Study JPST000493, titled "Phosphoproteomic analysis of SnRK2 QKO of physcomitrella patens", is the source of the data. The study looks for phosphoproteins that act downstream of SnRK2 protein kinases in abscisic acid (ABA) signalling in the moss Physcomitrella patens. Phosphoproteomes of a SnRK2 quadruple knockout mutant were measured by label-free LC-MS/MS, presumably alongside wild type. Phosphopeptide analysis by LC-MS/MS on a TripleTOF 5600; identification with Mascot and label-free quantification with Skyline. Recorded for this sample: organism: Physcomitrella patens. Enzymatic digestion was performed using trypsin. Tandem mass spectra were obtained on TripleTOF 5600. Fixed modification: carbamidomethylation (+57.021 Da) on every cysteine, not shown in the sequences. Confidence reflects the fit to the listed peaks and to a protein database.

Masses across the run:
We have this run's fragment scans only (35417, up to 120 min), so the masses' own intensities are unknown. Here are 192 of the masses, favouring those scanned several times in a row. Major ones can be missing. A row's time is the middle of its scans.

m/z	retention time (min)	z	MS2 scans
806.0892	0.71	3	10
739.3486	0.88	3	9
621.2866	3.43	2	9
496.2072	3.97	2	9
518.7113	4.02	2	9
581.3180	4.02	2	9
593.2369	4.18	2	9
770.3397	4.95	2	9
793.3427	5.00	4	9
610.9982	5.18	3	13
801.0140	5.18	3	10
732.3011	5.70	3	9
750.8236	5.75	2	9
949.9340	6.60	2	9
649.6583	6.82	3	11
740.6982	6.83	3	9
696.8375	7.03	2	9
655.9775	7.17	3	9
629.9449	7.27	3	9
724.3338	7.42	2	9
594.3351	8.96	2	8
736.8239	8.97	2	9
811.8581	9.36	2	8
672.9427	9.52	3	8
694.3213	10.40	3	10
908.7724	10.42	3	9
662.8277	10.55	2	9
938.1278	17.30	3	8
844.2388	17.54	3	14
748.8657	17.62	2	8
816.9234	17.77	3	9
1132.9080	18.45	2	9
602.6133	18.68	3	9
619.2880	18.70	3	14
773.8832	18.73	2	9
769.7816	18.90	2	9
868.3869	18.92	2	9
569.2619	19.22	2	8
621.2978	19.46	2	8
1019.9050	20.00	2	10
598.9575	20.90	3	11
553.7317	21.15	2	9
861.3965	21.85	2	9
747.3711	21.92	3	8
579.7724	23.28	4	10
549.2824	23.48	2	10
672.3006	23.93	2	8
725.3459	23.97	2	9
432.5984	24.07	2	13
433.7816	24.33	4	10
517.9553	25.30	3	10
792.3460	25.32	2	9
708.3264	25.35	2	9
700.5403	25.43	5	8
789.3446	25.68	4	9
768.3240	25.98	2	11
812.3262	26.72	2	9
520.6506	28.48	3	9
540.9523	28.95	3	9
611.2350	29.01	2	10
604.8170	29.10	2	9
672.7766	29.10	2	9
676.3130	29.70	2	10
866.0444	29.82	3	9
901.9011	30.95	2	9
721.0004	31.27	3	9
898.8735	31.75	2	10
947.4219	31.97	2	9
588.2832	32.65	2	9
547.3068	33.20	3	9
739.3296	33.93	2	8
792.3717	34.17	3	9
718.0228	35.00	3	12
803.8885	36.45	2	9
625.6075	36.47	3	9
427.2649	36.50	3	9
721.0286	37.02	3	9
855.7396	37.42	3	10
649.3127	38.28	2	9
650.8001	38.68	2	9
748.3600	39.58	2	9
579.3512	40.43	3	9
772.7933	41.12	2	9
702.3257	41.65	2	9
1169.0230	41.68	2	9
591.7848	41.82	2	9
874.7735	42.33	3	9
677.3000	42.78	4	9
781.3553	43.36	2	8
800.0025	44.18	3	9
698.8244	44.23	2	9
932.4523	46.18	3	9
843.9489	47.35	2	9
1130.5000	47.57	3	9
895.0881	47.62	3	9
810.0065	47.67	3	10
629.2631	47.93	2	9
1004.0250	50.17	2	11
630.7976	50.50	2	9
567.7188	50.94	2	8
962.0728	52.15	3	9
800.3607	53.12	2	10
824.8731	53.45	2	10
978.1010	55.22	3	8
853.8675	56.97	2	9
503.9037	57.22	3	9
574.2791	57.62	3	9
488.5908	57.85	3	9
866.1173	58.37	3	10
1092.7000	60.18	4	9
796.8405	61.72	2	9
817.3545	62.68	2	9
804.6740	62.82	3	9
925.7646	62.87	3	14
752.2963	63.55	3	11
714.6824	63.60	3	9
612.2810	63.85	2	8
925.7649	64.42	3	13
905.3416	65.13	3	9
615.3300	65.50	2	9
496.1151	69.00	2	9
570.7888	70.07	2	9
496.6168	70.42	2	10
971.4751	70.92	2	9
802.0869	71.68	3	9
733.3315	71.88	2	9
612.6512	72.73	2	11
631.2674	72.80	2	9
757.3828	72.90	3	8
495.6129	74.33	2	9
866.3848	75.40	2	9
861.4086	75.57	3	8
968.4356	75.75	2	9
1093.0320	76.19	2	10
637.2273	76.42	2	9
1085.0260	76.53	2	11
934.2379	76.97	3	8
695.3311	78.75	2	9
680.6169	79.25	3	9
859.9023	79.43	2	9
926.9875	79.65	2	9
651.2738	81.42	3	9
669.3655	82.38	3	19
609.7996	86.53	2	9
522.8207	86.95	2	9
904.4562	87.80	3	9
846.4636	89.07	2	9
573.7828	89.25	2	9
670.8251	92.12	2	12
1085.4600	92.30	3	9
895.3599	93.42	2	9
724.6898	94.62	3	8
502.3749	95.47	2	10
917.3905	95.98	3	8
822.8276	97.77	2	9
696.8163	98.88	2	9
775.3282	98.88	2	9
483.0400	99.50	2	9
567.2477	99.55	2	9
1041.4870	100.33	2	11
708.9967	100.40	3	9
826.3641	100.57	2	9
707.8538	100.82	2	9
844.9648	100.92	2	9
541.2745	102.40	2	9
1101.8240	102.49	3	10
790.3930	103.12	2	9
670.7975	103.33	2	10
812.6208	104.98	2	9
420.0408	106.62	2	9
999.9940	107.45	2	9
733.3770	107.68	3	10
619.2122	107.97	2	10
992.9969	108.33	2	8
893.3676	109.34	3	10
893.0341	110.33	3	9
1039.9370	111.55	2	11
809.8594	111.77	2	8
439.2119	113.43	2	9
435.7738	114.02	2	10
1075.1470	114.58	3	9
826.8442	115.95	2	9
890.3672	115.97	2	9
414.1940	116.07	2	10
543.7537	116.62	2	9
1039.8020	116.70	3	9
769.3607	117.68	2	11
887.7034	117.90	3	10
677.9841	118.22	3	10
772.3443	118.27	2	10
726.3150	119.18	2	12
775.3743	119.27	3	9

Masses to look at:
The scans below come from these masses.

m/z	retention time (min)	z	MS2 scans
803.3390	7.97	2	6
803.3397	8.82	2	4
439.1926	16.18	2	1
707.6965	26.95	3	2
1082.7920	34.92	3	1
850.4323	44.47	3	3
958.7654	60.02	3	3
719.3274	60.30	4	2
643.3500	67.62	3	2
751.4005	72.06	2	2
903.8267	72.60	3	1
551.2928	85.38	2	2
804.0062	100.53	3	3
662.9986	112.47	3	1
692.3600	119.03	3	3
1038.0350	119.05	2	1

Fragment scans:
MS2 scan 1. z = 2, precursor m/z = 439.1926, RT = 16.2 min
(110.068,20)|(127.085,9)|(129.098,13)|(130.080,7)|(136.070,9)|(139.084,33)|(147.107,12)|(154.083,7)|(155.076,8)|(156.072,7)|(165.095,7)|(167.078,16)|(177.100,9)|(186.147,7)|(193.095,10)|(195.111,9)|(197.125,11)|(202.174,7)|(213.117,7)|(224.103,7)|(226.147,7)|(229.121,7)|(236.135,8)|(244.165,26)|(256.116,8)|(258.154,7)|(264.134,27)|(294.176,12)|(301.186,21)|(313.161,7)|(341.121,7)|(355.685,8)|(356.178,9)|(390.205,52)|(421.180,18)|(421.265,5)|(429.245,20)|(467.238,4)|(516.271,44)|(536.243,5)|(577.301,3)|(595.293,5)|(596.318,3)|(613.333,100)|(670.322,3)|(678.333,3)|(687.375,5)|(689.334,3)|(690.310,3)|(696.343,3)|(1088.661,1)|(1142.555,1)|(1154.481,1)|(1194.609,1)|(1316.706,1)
Candidate: S(+79.97)PPSGAGPK, 99%
Fragment assignments: y7 at 613.333, precursor-H3PO4 2+ at 390.205, y6 at 516.271, b3-H3PO4 at 264.134, y2 at 244.165, y3 at 301.186, y5 at 429.245, internal PP at 195.111, b7-H3PO4 at 536.243

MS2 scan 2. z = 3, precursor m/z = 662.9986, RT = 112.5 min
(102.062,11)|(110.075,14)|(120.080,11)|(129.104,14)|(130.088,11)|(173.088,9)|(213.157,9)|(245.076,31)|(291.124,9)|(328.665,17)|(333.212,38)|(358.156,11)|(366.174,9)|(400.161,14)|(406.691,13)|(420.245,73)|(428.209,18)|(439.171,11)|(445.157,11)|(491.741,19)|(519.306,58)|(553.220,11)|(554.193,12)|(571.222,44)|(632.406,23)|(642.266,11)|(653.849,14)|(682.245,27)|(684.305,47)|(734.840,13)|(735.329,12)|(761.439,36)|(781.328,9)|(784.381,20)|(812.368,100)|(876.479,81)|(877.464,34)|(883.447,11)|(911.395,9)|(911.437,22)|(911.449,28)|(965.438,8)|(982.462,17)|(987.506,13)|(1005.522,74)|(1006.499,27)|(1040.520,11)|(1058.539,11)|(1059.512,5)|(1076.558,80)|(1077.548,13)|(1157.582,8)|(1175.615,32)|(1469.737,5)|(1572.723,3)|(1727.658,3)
Candidate: GNHFDLQVAEDELVSSVK, 99%
Fragment assignments: b7 at 812.368, y8 at 876.479, y10 at 1076.558, y9 at 1005.522, y4 at 420.245, y5 at 519.306, b6 at 684.305, b5 at 571.222, y3 at 333.212, y7 at 761.439, y11 at 1175.615, internal ED at 245.076, y6 at 632.406, b8 at 911.437, b14 2+ at 784.381, b9 2+ at 491.741, b9 at 982.462, internal HFD at 400.161, b13 2+ at 734.840, y9-H2O at 987.506, b7 2+ at 406.691, b5-NH3 at 554.193, b4-NH3 at 439.171, internal AEDE at 445.157, b5-H2O at 553.220, a8 at 883.447, immonium F at 120.080, y1-NH3 at 130.088, y10-H2O at 1058.539, b3-H2O at 291.124, b9-NH3 at 965.438, y10-NH3 at 1059.512

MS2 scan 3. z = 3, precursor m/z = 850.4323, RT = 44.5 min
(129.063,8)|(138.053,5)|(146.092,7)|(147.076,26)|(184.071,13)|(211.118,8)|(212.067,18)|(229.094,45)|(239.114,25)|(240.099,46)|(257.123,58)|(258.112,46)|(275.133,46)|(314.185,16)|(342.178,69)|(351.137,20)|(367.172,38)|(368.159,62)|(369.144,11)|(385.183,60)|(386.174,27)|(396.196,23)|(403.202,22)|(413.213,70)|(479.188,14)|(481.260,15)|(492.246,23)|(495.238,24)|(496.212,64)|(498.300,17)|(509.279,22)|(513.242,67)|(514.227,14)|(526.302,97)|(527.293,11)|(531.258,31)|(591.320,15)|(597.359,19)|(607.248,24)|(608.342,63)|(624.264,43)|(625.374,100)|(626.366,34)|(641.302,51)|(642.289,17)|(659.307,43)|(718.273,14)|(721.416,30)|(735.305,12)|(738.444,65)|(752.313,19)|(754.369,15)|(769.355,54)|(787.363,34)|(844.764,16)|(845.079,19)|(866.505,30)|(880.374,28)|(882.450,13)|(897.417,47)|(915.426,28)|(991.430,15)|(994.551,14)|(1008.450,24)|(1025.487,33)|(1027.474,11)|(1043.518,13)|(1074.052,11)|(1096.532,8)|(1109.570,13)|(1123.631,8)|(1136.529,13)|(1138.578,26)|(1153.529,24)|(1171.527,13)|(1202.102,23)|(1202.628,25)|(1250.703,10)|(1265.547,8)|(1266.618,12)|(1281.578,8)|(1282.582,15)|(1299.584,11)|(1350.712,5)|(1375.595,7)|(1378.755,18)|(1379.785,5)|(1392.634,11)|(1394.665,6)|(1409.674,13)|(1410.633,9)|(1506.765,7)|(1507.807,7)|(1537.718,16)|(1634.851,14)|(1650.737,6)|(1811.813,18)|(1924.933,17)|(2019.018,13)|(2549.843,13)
Candidate: NNLALVIQQQQQQQQQQQQQQ, 99%
Fragment assignments: b6 at 625.374, b5 at 526.302, b4 at 413.213, b3 at 342.178, y4-H2O at 513.242, b7 at 738.444, b6-NH3 at 608.342, y3-H2O at 385.183, y2-H2O at 257.123, y2-NH3 at 258.112, y2 at 275.133, b2 at 229.094, y5 at 659.307, y6 at 787.363, y4 at 531.258, b7-NH3 at 721.416, b8 at 866.505, y7 at 915.426, y3-NH3 at 386.174, y1 at 147.076, b4-NH3 at 396.196, b5-NH3 at 509.279, b2-NH3 at 212.067, b12 at 1378.755, y14 at 1811.813, y5-NH3 at 642.289, a5 at 498.300, y15 at 1924.933, precursor-NH3 3+ at 844.764, a3 at 314.185, y10-NH3 at 1282.582, y4-NH3 at 514.227, b9 at 994.551, b14 at 1634.851, y9 at 1171.527, b17 at 2019.018, y10 at 1299.584, b11 at 1250.703, y11-NH3 at 1410.633

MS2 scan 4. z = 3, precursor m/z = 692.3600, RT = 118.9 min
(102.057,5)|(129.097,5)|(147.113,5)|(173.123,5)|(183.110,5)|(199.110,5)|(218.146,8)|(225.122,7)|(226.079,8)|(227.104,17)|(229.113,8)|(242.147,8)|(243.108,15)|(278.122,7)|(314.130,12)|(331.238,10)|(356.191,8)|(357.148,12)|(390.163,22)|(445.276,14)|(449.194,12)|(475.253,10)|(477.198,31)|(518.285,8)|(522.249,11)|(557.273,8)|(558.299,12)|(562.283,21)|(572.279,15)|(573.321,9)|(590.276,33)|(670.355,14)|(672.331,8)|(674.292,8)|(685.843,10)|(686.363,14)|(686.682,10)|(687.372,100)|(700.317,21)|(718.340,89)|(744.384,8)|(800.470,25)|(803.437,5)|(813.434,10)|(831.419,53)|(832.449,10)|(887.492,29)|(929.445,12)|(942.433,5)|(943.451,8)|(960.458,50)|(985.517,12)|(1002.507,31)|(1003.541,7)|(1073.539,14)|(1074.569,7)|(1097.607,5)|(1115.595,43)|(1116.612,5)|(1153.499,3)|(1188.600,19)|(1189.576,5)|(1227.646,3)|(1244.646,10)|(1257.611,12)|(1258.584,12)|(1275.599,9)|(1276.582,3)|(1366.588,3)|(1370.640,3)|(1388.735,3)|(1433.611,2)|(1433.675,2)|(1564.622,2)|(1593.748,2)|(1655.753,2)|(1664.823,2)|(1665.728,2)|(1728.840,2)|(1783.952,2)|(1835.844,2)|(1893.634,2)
Candidate: SPEYLQIELDSLNQNLAK, 98%
Fragment assignments: y6 at 687.372, b6 at 718.340, b7 at 831.419, b8 at 960.458, y10 at 1115.595, b5 at 590.276, y9 at 1002.507, b4 at 477.198, y8 at 887.492, y7 at 800.470, internal PEY at 390.163, b6-H2O at 700.317, a5 at 562.283, b10 at 1188.600, b5-H2O at 572.279, internal NQ at 243.108, y4 at 445.276, y6-NH3 at 670.355, precursor-H2O 3+ at 686.363, b9 at 1073.539, b3 at 314.130, y17-H2O 2+ at 985.517, b11-H2O at 1257.611, b11-NH3 at 1258.584, internal NQN at 357.148, y10 2+ at 558.299, precursor-NH3 3+ at 686.682, y11 at 1244.646, y3 at 331.238, b11 at 1275.599, y5 at 573.321, y2 at 218.146, internal LQ at 242.147, internal LNQ at 356.191, internal PEYLQI at 744.384, b8-NH3 at 943.451, y1 at 147.113, b8-H2O at 942.433, y10-H2O at 1097.607, y11-NH3 at 1227.646

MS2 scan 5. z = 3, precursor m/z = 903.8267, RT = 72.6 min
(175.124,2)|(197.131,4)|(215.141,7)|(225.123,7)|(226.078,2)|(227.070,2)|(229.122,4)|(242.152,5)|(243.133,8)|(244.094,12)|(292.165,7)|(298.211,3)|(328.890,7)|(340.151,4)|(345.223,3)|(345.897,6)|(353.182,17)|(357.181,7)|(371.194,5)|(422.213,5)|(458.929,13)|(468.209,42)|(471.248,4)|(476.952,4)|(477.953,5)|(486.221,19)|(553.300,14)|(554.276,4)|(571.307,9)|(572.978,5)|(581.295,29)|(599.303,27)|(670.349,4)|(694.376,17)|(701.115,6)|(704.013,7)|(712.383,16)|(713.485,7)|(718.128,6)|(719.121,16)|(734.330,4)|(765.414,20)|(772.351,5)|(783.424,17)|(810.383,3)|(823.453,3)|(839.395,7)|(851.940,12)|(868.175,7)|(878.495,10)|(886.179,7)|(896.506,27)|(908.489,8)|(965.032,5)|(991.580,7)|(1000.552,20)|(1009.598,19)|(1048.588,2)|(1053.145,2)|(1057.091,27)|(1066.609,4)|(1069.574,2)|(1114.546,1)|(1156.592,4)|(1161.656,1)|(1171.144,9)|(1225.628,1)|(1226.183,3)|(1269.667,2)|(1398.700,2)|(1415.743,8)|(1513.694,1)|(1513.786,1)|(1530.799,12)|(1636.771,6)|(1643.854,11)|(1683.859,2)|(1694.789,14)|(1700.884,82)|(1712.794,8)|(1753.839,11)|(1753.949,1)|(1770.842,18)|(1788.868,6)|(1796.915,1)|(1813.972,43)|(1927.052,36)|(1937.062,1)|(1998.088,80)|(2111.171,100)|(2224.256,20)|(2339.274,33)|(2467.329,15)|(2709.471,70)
Candidate: ELQDIIAILGLDELSEEDRLVVAR, 99%
Fragment assignments: y19 at 2111.171, y15 at 1700.884, y18 at 1998.088, precursor at 2709.471, y16 at 1813.972, b4-H2O at 468.209, y17 at 1927.052, y21 at 2339.274, b5-H2O at 581.295, b5 at 599.303, b8 at 896.506, y20 at 2224.256, b7-H2O at 765.414, b9 at 1009.598, b4 at 486.221, b6-H2O at 694.376, b3-H2O at 353.182, b7 at 783.424, b6 at 712.383, y22 at 2467.329, internal QD at 244.094, y13 at 1530.799, y14 at 1643.854, b8-H2O at 878.495, a5 at 571.307, y12 at 1415.743, b2 at 243.133, y6 at 713.485, b9-H2O at 991.580, b2-H2O at 225.123, a2 at 215.141, internal LQ at 242.152, b3 at 371.194, internal LDEL at 471.248, y10-NH3 at 1156.592, b10 at 1066.609, internal IIA at 298.211, y3 at 345.223, y12-NH3 at 1398.700, y11-NH3 at 1269.667, b10-H2O at 1048.588, y15-NH3 at 1683.859, y9-NH3 at 1069.574, y16-NH3 at 1796.915

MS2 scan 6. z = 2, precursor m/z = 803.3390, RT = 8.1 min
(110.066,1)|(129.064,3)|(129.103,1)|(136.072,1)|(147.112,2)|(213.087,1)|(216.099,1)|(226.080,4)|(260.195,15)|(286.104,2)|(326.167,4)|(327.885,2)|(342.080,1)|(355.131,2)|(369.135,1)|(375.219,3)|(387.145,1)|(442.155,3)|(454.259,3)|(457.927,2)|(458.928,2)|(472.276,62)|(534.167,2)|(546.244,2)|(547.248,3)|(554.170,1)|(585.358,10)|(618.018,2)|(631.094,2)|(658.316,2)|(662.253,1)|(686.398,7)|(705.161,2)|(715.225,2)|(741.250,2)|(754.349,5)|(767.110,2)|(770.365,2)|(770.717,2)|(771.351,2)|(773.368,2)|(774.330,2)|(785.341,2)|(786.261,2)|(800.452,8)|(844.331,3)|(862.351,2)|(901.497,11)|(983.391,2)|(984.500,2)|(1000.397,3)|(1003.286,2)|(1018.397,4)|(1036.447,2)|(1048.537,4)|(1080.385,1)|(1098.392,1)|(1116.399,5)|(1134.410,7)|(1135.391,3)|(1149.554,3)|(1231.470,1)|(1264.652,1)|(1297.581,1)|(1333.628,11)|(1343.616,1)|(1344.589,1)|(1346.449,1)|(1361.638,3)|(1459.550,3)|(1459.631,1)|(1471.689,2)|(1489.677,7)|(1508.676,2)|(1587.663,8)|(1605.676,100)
Candidate: SSSDT(+79.97)M(+15.99)TNTLPDLK, 55%; alternatively SSS(+79.97)DTM(+15.99)TNTLPDLK, 30%; alternatively SS(+79.97)SDTM(+15.99)TNTLPDLK, 5%; alternatively S(+79.97)SSDTM(+15.99)TNTLPDLK, 5%
Fragment assignments, taking the likeliest candidate: precursor at 1605.676, y4 at 472.276, y2 at 260.195, y8 at 901.497, y12-H3PO4 at 1333.628, y5 at 585.358, y7 at 800.452, b10 at 1134.410, y6 at 686.398, b10-H2O at 1116.399, precursor-H3PO4 2+ at 754.349, y9 at 1048.537, b13 at 1459.550, y3 at 375.219, y4-H2O at 454.259, y1 at 147.112, y11 at 1344.589, y1-H2O at 129.103, internal PD at 213.087, internal TN at 216.099, b11 at 1231.470

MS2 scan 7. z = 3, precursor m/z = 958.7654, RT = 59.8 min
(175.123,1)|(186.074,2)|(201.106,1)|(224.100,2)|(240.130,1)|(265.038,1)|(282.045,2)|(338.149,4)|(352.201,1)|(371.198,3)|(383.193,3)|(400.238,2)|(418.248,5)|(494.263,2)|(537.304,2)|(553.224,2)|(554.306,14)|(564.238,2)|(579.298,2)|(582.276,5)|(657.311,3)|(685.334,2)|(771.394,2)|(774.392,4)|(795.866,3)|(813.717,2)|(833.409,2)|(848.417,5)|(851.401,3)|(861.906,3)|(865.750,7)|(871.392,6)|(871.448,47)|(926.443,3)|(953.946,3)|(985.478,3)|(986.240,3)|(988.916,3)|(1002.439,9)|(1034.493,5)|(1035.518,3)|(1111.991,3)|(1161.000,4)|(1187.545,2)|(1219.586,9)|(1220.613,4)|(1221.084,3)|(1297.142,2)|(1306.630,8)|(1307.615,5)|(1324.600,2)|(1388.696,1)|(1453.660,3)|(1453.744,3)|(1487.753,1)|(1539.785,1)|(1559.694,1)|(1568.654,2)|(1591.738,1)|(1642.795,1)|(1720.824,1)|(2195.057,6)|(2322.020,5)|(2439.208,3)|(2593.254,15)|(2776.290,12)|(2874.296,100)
Candidate: GGS(+79.97)PGPFPEHLQHFSGQYPGYPGPQR, 90%
Fragment assignments: precursor at 2874.296, y8 at 871.448, y23 at 2593.254, y5 at 554.306, y11 at 1219.586, b18 2+ at 1002.439, y12 at 1306.630, y19 at 2195.057, y9 at 1034.493, b7-H3PO4 at 582.276, b5-H3PO4 at 338.149, y7 at 774.392, b21 2+ at 1161.000, y13 at 1453.660, y14 2+ at 795.866, y15-NH3 2+ at 851.401, b21-H3PO4 2+ at 1111.991, y21 at 2439.208, b3 at 282.045, y23 2+ at 1297.142, b14 at 1568.654

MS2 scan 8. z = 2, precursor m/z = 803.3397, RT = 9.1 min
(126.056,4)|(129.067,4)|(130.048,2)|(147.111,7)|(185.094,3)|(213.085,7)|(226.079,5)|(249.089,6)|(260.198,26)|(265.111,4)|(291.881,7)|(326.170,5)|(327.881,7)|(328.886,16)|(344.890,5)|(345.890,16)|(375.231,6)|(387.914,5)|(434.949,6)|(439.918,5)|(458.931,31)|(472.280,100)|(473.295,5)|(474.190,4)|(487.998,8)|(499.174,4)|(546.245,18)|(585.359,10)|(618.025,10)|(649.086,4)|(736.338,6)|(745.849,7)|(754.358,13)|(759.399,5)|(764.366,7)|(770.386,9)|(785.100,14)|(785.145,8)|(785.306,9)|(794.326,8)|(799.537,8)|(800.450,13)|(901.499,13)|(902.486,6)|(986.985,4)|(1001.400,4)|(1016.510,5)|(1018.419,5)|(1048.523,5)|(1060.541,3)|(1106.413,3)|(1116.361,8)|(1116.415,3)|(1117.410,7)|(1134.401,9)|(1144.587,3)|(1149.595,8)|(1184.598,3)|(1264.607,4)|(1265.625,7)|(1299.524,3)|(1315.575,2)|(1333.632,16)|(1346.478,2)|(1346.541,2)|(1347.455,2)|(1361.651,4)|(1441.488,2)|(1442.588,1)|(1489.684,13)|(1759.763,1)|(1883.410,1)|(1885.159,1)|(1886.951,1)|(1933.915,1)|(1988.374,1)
Candidate: SSS(+79.97)DTM(+15.99)TNTLPDLK, 60%; alternatively S(+79.97)SSDTM(+15.99)TNTLPDLK, 20%; alternatively SS(+79.97)SDTM(+15.99)TNTLPDLK, 15%
Fragment assignments, taking the likeliest candidate: y4 at 472.280, y2 at 260.198, y12-H3PO4 at 1333.632, y8 at 901.499, precursor-H3PO4 2+ at 754.358, y7 at 800.450, y5 at 585.359, b10 at 1134.401, y10 at 1149.595, precursor-H2O 2+ at 794.326, y1 at 147.111, internal PD at 213.085, y3 at 375.231, internal TM(+15.99) at 249.089, internal LPD at 326.170, y9 at 1048.523, y11 at 1264.607, b12 at 1346.478

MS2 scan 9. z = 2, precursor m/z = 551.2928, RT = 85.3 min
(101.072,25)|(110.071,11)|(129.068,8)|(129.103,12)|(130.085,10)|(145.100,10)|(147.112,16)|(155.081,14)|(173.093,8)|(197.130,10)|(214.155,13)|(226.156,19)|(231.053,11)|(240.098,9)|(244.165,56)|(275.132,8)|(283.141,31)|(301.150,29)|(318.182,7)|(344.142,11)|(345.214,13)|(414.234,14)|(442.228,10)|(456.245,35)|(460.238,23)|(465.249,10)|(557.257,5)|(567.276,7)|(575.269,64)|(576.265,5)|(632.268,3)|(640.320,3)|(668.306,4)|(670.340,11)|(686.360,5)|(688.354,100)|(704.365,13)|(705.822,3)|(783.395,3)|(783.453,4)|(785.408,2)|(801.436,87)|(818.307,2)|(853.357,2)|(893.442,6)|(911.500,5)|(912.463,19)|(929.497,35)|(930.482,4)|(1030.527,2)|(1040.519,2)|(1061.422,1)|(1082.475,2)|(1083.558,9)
Candidate: ATQIIDDTPK, 99%
Fragment assignments: y6 at 688.354, y7 at 801.436, y5 at 575.269, y2 at 244.165, y8 at 929.497, y8-H2O 2+ at 456.245, b3-H2O at 283.141, b3 at 301.150, immonium Q at 101.072, y4 at 460.238, y8-NH3 at 912.463, y2-H2O at 226.156, y1 at 147.112, b4 at 414.234, b2-H2O at 155.081, y3 at 345.214, y1-H2O at 129.103, internal IDD at 344.142, y6-H2O at 670.340, y8 2+ at 465.249, y1-NH3 at 130.085, a2 at 145.100, y4-H2O at 442.228, b2 at 173.093, y5-H2O at 557.257, y8-H2O at 911.500, y9 at 1030.527

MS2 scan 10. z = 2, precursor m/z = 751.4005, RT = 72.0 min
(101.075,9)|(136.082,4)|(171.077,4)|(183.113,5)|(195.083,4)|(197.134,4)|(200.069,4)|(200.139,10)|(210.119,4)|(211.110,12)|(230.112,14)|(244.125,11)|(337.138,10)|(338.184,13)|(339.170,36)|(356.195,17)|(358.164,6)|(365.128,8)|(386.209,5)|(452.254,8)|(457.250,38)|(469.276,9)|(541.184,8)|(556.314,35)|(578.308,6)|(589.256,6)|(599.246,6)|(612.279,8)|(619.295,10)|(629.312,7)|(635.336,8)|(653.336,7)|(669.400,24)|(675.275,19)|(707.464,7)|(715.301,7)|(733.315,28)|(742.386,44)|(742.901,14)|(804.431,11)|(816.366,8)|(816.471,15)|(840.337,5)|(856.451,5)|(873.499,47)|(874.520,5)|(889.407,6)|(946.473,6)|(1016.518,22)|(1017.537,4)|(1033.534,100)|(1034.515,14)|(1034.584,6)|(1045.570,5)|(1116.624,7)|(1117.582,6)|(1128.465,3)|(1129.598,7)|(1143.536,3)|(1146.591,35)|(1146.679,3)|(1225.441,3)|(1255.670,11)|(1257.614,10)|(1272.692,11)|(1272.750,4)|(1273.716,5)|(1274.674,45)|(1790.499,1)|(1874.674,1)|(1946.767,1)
Candidate: QVQICGFLVARPN, 99%
Fragment assignments: y9 at 1033.534, y8 at 873.499, y11 at 1274.674, precursor-H2O 2+ at 742.386, y4 at 457.250, b3-NH3 at 339.170, y5 at 556.314, y10 at 1146.591, y6 at 669.400, y9-NH3 at 1016.518, b3 at 356.195, y7 at 816.471, precursor-NH3 2+ at 742.901, y2 at 230.112, b3-H2O at 338.184, b2-NH3 at 211.110, b11 at 1272.692, b11-NH3 at 1255.670, a2 at 200.139, b4 at 469.276, b5-NH3 at 612.279, b7-NH3 at 816.366, internal CGF at 365.128, b4-NH3 at 452.254, b5 at 629.312, y10-NH3 at 1129.598, b8 at 946.473, b9 at 1045.570, y3 at 386.209, y8-NH3 at 856.451

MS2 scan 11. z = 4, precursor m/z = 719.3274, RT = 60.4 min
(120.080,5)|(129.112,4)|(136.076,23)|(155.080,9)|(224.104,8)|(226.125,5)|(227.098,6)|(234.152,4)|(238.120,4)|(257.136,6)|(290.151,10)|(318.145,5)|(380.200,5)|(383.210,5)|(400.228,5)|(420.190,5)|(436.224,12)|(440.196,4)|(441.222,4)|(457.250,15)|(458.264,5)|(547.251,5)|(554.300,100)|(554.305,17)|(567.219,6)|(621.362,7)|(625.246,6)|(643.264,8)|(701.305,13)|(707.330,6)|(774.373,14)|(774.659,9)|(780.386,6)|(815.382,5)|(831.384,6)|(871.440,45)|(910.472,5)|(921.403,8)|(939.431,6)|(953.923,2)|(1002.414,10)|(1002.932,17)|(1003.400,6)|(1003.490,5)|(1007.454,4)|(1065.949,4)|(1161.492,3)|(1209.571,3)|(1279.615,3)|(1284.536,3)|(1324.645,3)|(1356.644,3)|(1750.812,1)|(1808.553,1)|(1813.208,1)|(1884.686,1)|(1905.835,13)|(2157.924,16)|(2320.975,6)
Candidate: GGS(+79.97)PGPFPEHLQHFSGQYPGYPGPQR, 45%; alternatively GGSPGPFPEHLQHFSGQY(+79.97)PGYPGPQR, 5%
Fragment assignments, taking the likeliest candidate: y8 at 871.440, immonium Y at 136.076, y5 at 554.305, b20 at 2157.924, y4 at 457.250, y8 2+ at 436.224, b18 2+ at 1002.414, b21 at 2320.975, y3 at 400.228, immonium F at 120.080, internal YPG at 318.145, internal FSGQ at 420.190, immonium R at 129.112, b12 at 1284.536

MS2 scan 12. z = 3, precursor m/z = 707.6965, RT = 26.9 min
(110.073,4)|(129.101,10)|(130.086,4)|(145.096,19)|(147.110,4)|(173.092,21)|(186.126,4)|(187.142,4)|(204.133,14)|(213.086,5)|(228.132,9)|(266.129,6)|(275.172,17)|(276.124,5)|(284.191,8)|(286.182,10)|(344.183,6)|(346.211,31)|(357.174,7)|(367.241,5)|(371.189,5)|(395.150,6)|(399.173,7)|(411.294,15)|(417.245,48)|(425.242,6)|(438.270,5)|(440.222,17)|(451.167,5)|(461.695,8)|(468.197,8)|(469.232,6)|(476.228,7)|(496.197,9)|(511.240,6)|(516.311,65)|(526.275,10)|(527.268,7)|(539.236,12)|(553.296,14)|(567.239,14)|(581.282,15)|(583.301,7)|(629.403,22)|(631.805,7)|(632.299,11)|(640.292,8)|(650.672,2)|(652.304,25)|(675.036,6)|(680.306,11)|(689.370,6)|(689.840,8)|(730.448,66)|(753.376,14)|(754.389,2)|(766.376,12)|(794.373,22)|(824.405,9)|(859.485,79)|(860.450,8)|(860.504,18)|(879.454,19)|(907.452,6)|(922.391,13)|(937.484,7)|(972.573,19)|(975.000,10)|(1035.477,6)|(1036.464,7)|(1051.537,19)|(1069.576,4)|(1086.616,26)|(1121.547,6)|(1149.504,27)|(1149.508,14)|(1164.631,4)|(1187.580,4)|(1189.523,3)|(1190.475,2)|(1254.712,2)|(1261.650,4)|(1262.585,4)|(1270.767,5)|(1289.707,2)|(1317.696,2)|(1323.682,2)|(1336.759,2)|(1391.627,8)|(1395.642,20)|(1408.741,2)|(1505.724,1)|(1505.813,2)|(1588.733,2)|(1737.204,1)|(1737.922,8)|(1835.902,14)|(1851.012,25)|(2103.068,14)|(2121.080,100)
Candidate: TAIS(+79.97)GFGHALNIETLVAAAGK, 99%
Fragment assignments: precursor at 2121.080, y9 at 859.485, y8 at 730.448, y6 at 516.311, y5 at 417.245, y4 at 346.211, y11 at 1086.616, y19-H3PO4 at 1851.012, y7 at 629.403, b15-H2O 2+ at 794.373, b2 at 173.092, b11-H3PO4 at 1051.537, y10 at 972.573, a2 at 145.096, y3 at 275.172, b8-H3PO4 at 753.376, y18 at 1835.902, y2 at 204.133, b11 at 1149.508, b9 at 922.391, y1-H2O at 129.101, b11-H3PO4 2+ at 526.275, y19 2+ at 975.000, internal LN at 228.132, b9-H3PO4 at 824.405, b9 2+ at 461.695, y18-H3PO4 at 1737.922, b13 at 1391.627, b12 2+ at 631.805, b10-H3PO4 at 937.484, b10 at 1035.477, internal IET at 344.183, precursor-H3PO4 3+ at 675.036, immonium H at 110.073, b12-H3PO4 at 1164.631, b12 at 1262.585, y1-NH3 at 130.086, y1 at 147.110, y2-H2O at 186.126, y11-NH3 at 1069.576, b15-NH3 at 1588.733, b15-H3PO4 2+ at 754.389

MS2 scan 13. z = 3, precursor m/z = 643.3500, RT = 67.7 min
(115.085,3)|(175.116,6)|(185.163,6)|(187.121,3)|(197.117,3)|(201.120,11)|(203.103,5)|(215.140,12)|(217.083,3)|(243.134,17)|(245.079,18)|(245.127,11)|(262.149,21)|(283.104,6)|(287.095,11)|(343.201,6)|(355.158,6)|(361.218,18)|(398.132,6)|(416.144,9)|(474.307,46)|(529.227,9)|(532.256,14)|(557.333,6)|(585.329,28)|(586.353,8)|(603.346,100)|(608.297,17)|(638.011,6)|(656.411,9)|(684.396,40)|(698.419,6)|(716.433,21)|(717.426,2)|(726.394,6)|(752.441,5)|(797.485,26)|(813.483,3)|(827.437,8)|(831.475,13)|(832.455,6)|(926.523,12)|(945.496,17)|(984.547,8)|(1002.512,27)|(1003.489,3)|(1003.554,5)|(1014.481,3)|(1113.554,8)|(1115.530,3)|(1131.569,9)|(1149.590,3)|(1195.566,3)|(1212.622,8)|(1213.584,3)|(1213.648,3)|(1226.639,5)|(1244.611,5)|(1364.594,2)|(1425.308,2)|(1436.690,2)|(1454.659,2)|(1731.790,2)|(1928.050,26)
Candidate: VKDELVLEGNDIELVSR, 99%
Fragment assignments: y5 at 603.346, y4 at 474.307, b6 at 684.396, b5 at 585.329, y9 at 1002.512, precursor at 1928.050, b7 at 797.485, y6 at 716.433, y2 at 262.149, y3 at 361.218, internal DE at 245.079, internal EL at 243.134, y8 at 945.496, internal EL-CO at 215.140, b8 at 926.523, y2-NH3 at 245.127, internal EGND at 416.144, y10 at 1131.569, y10-H2O at 1113.554, b11 at 1212.622, b3 at 343.201, y1 at 175.116, a5 at 557.333, y6-H2O at 698.419, y11-H2O at 1226.639, internal DE-CO at 217.083, b11-NH3 at 1195.566

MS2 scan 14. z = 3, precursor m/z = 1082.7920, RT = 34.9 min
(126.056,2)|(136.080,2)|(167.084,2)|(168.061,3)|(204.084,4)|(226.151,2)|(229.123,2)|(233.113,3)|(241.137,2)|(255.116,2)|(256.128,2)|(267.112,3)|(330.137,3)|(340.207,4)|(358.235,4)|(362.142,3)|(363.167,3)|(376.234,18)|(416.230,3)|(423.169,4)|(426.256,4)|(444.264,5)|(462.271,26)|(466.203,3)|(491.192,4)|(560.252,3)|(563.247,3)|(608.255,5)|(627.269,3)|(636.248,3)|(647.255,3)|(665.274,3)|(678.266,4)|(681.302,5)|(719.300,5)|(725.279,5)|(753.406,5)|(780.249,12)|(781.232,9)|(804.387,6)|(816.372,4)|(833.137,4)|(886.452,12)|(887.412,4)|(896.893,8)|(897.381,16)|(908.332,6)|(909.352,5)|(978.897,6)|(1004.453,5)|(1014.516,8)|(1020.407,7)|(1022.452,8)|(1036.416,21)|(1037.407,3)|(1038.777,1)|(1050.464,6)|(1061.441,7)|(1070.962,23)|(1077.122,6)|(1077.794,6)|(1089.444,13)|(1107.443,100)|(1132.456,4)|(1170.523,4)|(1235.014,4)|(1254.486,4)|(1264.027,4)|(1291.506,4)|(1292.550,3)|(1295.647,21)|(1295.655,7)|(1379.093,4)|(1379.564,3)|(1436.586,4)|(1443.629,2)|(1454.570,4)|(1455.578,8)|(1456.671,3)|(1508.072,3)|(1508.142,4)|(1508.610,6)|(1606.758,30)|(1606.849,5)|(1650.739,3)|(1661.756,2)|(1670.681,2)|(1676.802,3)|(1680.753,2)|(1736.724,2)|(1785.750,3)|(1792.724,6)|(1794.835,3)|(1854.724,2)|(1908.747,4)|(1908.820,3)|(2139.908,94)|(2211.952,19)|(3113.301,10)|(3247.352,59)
Candidate: MYQGGAGGGEGAAPSYGGTDS(+79.97)PPSGAGPKIEEVD, 80%; alternatively MYQGGAGGGEGAAPSYGGT(+79.97)DSPPSGAGPKIEEVD, 5%
Fragment assignments, taking the likeliest candidate: b13 at 1107.443, y21 at 2139.908, y13 at 1295.647, b12 at 1036.416, b13-H2O at 1089.444, y8 at 886.452, b33 at 3113.301, y18 2+ at 896.893, y10 at 1014.516, y21-H2O 2+ at 1061.441, precursor-NH3 3+ at 1077.122, b6 at 608.255, b3 at 423.169, b16-H2O at 1436.586, y4 at 491.192, y2 at 233.113, a2 at 267.112, b7-H2O at 647.255, b7 at 665.274, internal PSYGGT at 563.247, internal APS at 256.128

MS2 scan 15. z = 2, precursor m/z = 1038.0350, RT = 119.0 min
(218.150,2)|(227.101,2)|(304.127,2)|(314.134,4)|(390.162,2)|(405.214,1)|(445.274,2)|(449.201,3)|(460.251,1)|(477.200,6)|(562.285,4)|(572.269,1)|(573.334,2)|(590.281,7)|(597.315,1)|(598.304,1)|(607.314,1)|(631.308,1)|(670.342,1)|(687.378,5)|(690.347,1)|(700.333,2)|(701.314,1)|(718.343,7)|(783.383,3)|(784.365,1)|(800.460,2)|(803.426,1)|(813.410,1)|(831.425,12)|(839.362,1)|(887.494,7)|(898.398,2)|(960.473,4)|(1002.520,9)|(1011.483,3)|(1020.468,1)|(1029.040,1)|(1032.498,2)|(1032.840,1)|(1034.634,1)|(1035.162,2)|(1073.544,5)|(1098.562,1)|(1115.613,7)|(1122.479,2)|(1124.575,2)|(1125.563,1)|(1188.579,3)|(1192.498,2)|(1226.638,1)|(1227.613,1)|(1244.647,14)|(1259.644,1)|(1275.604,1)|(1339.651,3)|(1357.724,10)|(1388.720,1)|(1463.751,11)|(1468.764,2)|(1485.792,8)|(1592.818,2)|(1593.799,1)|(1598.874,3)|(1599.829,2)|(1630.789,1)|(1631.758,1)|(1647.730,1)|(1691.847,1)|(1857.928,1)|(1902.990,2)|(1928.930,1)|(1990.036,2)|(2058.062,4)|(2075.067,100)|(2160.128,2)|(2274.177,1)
The same neutral mass as scan 4, at another charge and at about the same time. Recurring here: that scan's y4, y5, y6, y7, y8, y9, y10 and y11.
Candidate: SPEYLQIELDSLNQNLAK, 99%
Fragment assignments: precursor at 2075.067, y11 at 1244.647, b7 at 831.425, y12 at 1357.724, y9 at 1002.520, y13 at 1485.792, y8 at 887.494, b6 at 718.343, b5 at 590.281, y10 at 1115.613, b4 at 477.200, y6 at 687.378, b9 at 1073.544, b3 at 314.134, b8 at 960.473, a5 at 562.285, y14 at 1598.874, b10 at 1188.579, a4 at 449.201, y13-NH3 at 1468.764, y4 at 445.274, y7 at 800.460, y5 at 573.334, b6-H2O at 700.333, y2 at 218.150, internal PE at 227.101, y11-H2O at 1226.638, internal PEYLQ at 631.308, b16 at 1857.928, b6-NH3 at 701.314, b7-H2O at 813.410, b14 at 1630.789, b11 at 1275.604, a7 at 803.426, a6 at 690.347, y6-NH3 at 670.342, b5-H2O at 572.269, precursor-H2O 2+ at 1029.040, y11-NH3 at 1227.613, b17 at 1928.930, internal YLQ at 405.214, y10-NH3 at 1098.562
Probably co-isolated: YASICQDNGLSPIVEPEILLDGEHGIDR (3+), giving y4 at 460.251, y5 at 597.315, y8 at 898.398, y9 at 1011.483, y10 at 1124.575, y13 at 1463.751

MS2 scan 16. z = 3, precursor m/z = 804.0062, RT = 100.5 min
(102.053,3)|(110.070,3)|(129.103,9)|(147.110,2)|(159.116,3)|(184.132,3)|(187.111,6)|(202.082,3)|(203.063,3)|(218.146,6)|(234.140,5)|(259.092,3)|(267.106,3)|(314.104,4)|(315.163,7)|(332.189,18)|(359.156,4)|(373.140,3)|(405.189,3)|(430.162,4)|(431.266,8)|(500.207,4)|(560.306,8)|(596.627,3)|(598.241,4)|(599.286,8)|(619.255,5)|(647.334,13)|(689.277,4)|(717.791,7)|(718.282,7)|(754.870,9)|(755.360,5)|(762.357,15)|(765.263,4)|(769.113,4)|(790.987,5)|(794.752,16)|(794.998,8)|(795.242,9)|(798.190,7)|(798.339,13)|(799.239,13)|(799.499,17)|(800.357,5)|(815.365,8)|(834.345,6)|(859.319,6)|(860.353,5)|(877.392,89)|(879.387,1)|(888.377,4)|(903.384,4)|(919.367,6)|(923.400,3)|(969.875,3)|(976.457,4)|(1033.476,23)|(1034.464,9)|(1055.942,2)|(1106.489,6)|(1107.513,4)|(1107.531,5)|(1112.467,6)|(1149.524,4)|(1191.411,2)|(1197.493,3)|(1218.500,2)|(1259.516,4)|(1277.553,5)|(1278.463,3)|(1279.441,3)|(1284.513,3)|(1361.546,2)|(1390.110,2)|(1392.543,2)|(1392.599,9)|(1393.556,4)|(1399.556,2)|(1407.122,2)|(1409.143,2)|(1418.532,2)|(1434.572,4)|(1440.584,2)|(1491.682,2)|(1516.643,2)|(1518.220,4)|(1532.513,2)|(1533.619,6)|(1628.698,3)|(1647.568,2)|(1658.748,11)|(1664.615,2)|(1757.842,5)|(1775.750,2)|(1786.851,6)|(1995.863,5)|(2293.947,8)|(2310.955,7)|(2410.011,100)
Candidate: VSNNGYM(+15.99)HVDEDGVDDSEVNAK, 99%
Fragment assignments: precursor at 2410.011, y8 at 877.392, y10 at 1033.476, y3 at 332.189, y7 at 762.357, precursor-NH3 3+ at 798.339, y6 at 647.334, y1-H2O at 129.103, y13 at 1392.599, y4 at 431.266, y21-NH3 at 2293.947, y5 at 560.306, y21 at 2310.955, b13 2+ at 717.791, y3-NH3 at 315.163, y20 2+ at 1112.467, b2 at 187.111, y2 at 218.146, b14 at 1533.619, b8 at 919.367, y18 at 1995.863, y8-NH3 at 860.353, y12 at 1277.553, y16 2+ at 888.377, b12 2+ at 689.277, y9 at 976.457, b13 at 1434.572, y12-H2O at 1259.516, immonium H at 110.070, y15 at 1628.698, internal SN at 202.082, y1 at 147.110, y16 at 1775.750

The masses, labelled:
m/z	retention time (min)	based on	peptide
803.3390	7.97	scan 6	SSSDT(+79.97)M(+15.99)TNTLPDLK (site uncertain)
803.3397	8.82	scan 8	SSS(+79.97)DTM(+15.99)TNTLPDLK (site uncertain)
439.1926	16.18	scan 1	S(+79.97)PPSGAGPK
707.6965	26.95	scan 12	TAIS(+79.97)GFGHALNIETLVAAAGK
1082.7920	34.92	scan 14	MYQGGAGGGEGAAPSYGGTDS(+79.97)PPSGAGPKIEEVD (site uncertain)
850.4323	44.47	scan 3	NNLALVIQQQQQQQQQQQQQQ
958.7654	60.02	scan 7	GGS(+79.97)PGPFPEHLQHFSGQYPGYPGPQR
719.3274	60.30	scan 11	GGS(+79.97)PGPFPEHLQHFSGQYPGYPGPQR (only a guess)
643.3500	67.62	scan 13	VKDELVLEGNDIELVSR
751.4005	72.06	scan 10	QVQICGFLVARPN
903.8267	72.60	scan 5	ELQDIIAILGLDELSEEDRLVVAR
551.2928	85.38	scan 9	ATQIIDDTPK
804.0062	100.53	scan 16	VSNNGYM(+15.99)HVDEDGVDDSEVNAK
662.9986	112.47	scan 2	GNHFDLQVAEDELVSSVK
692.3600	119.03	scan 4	SPEYLQIELDSLNQNLAK
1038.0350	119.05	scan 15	SPEYLQIELDSLNQNLAK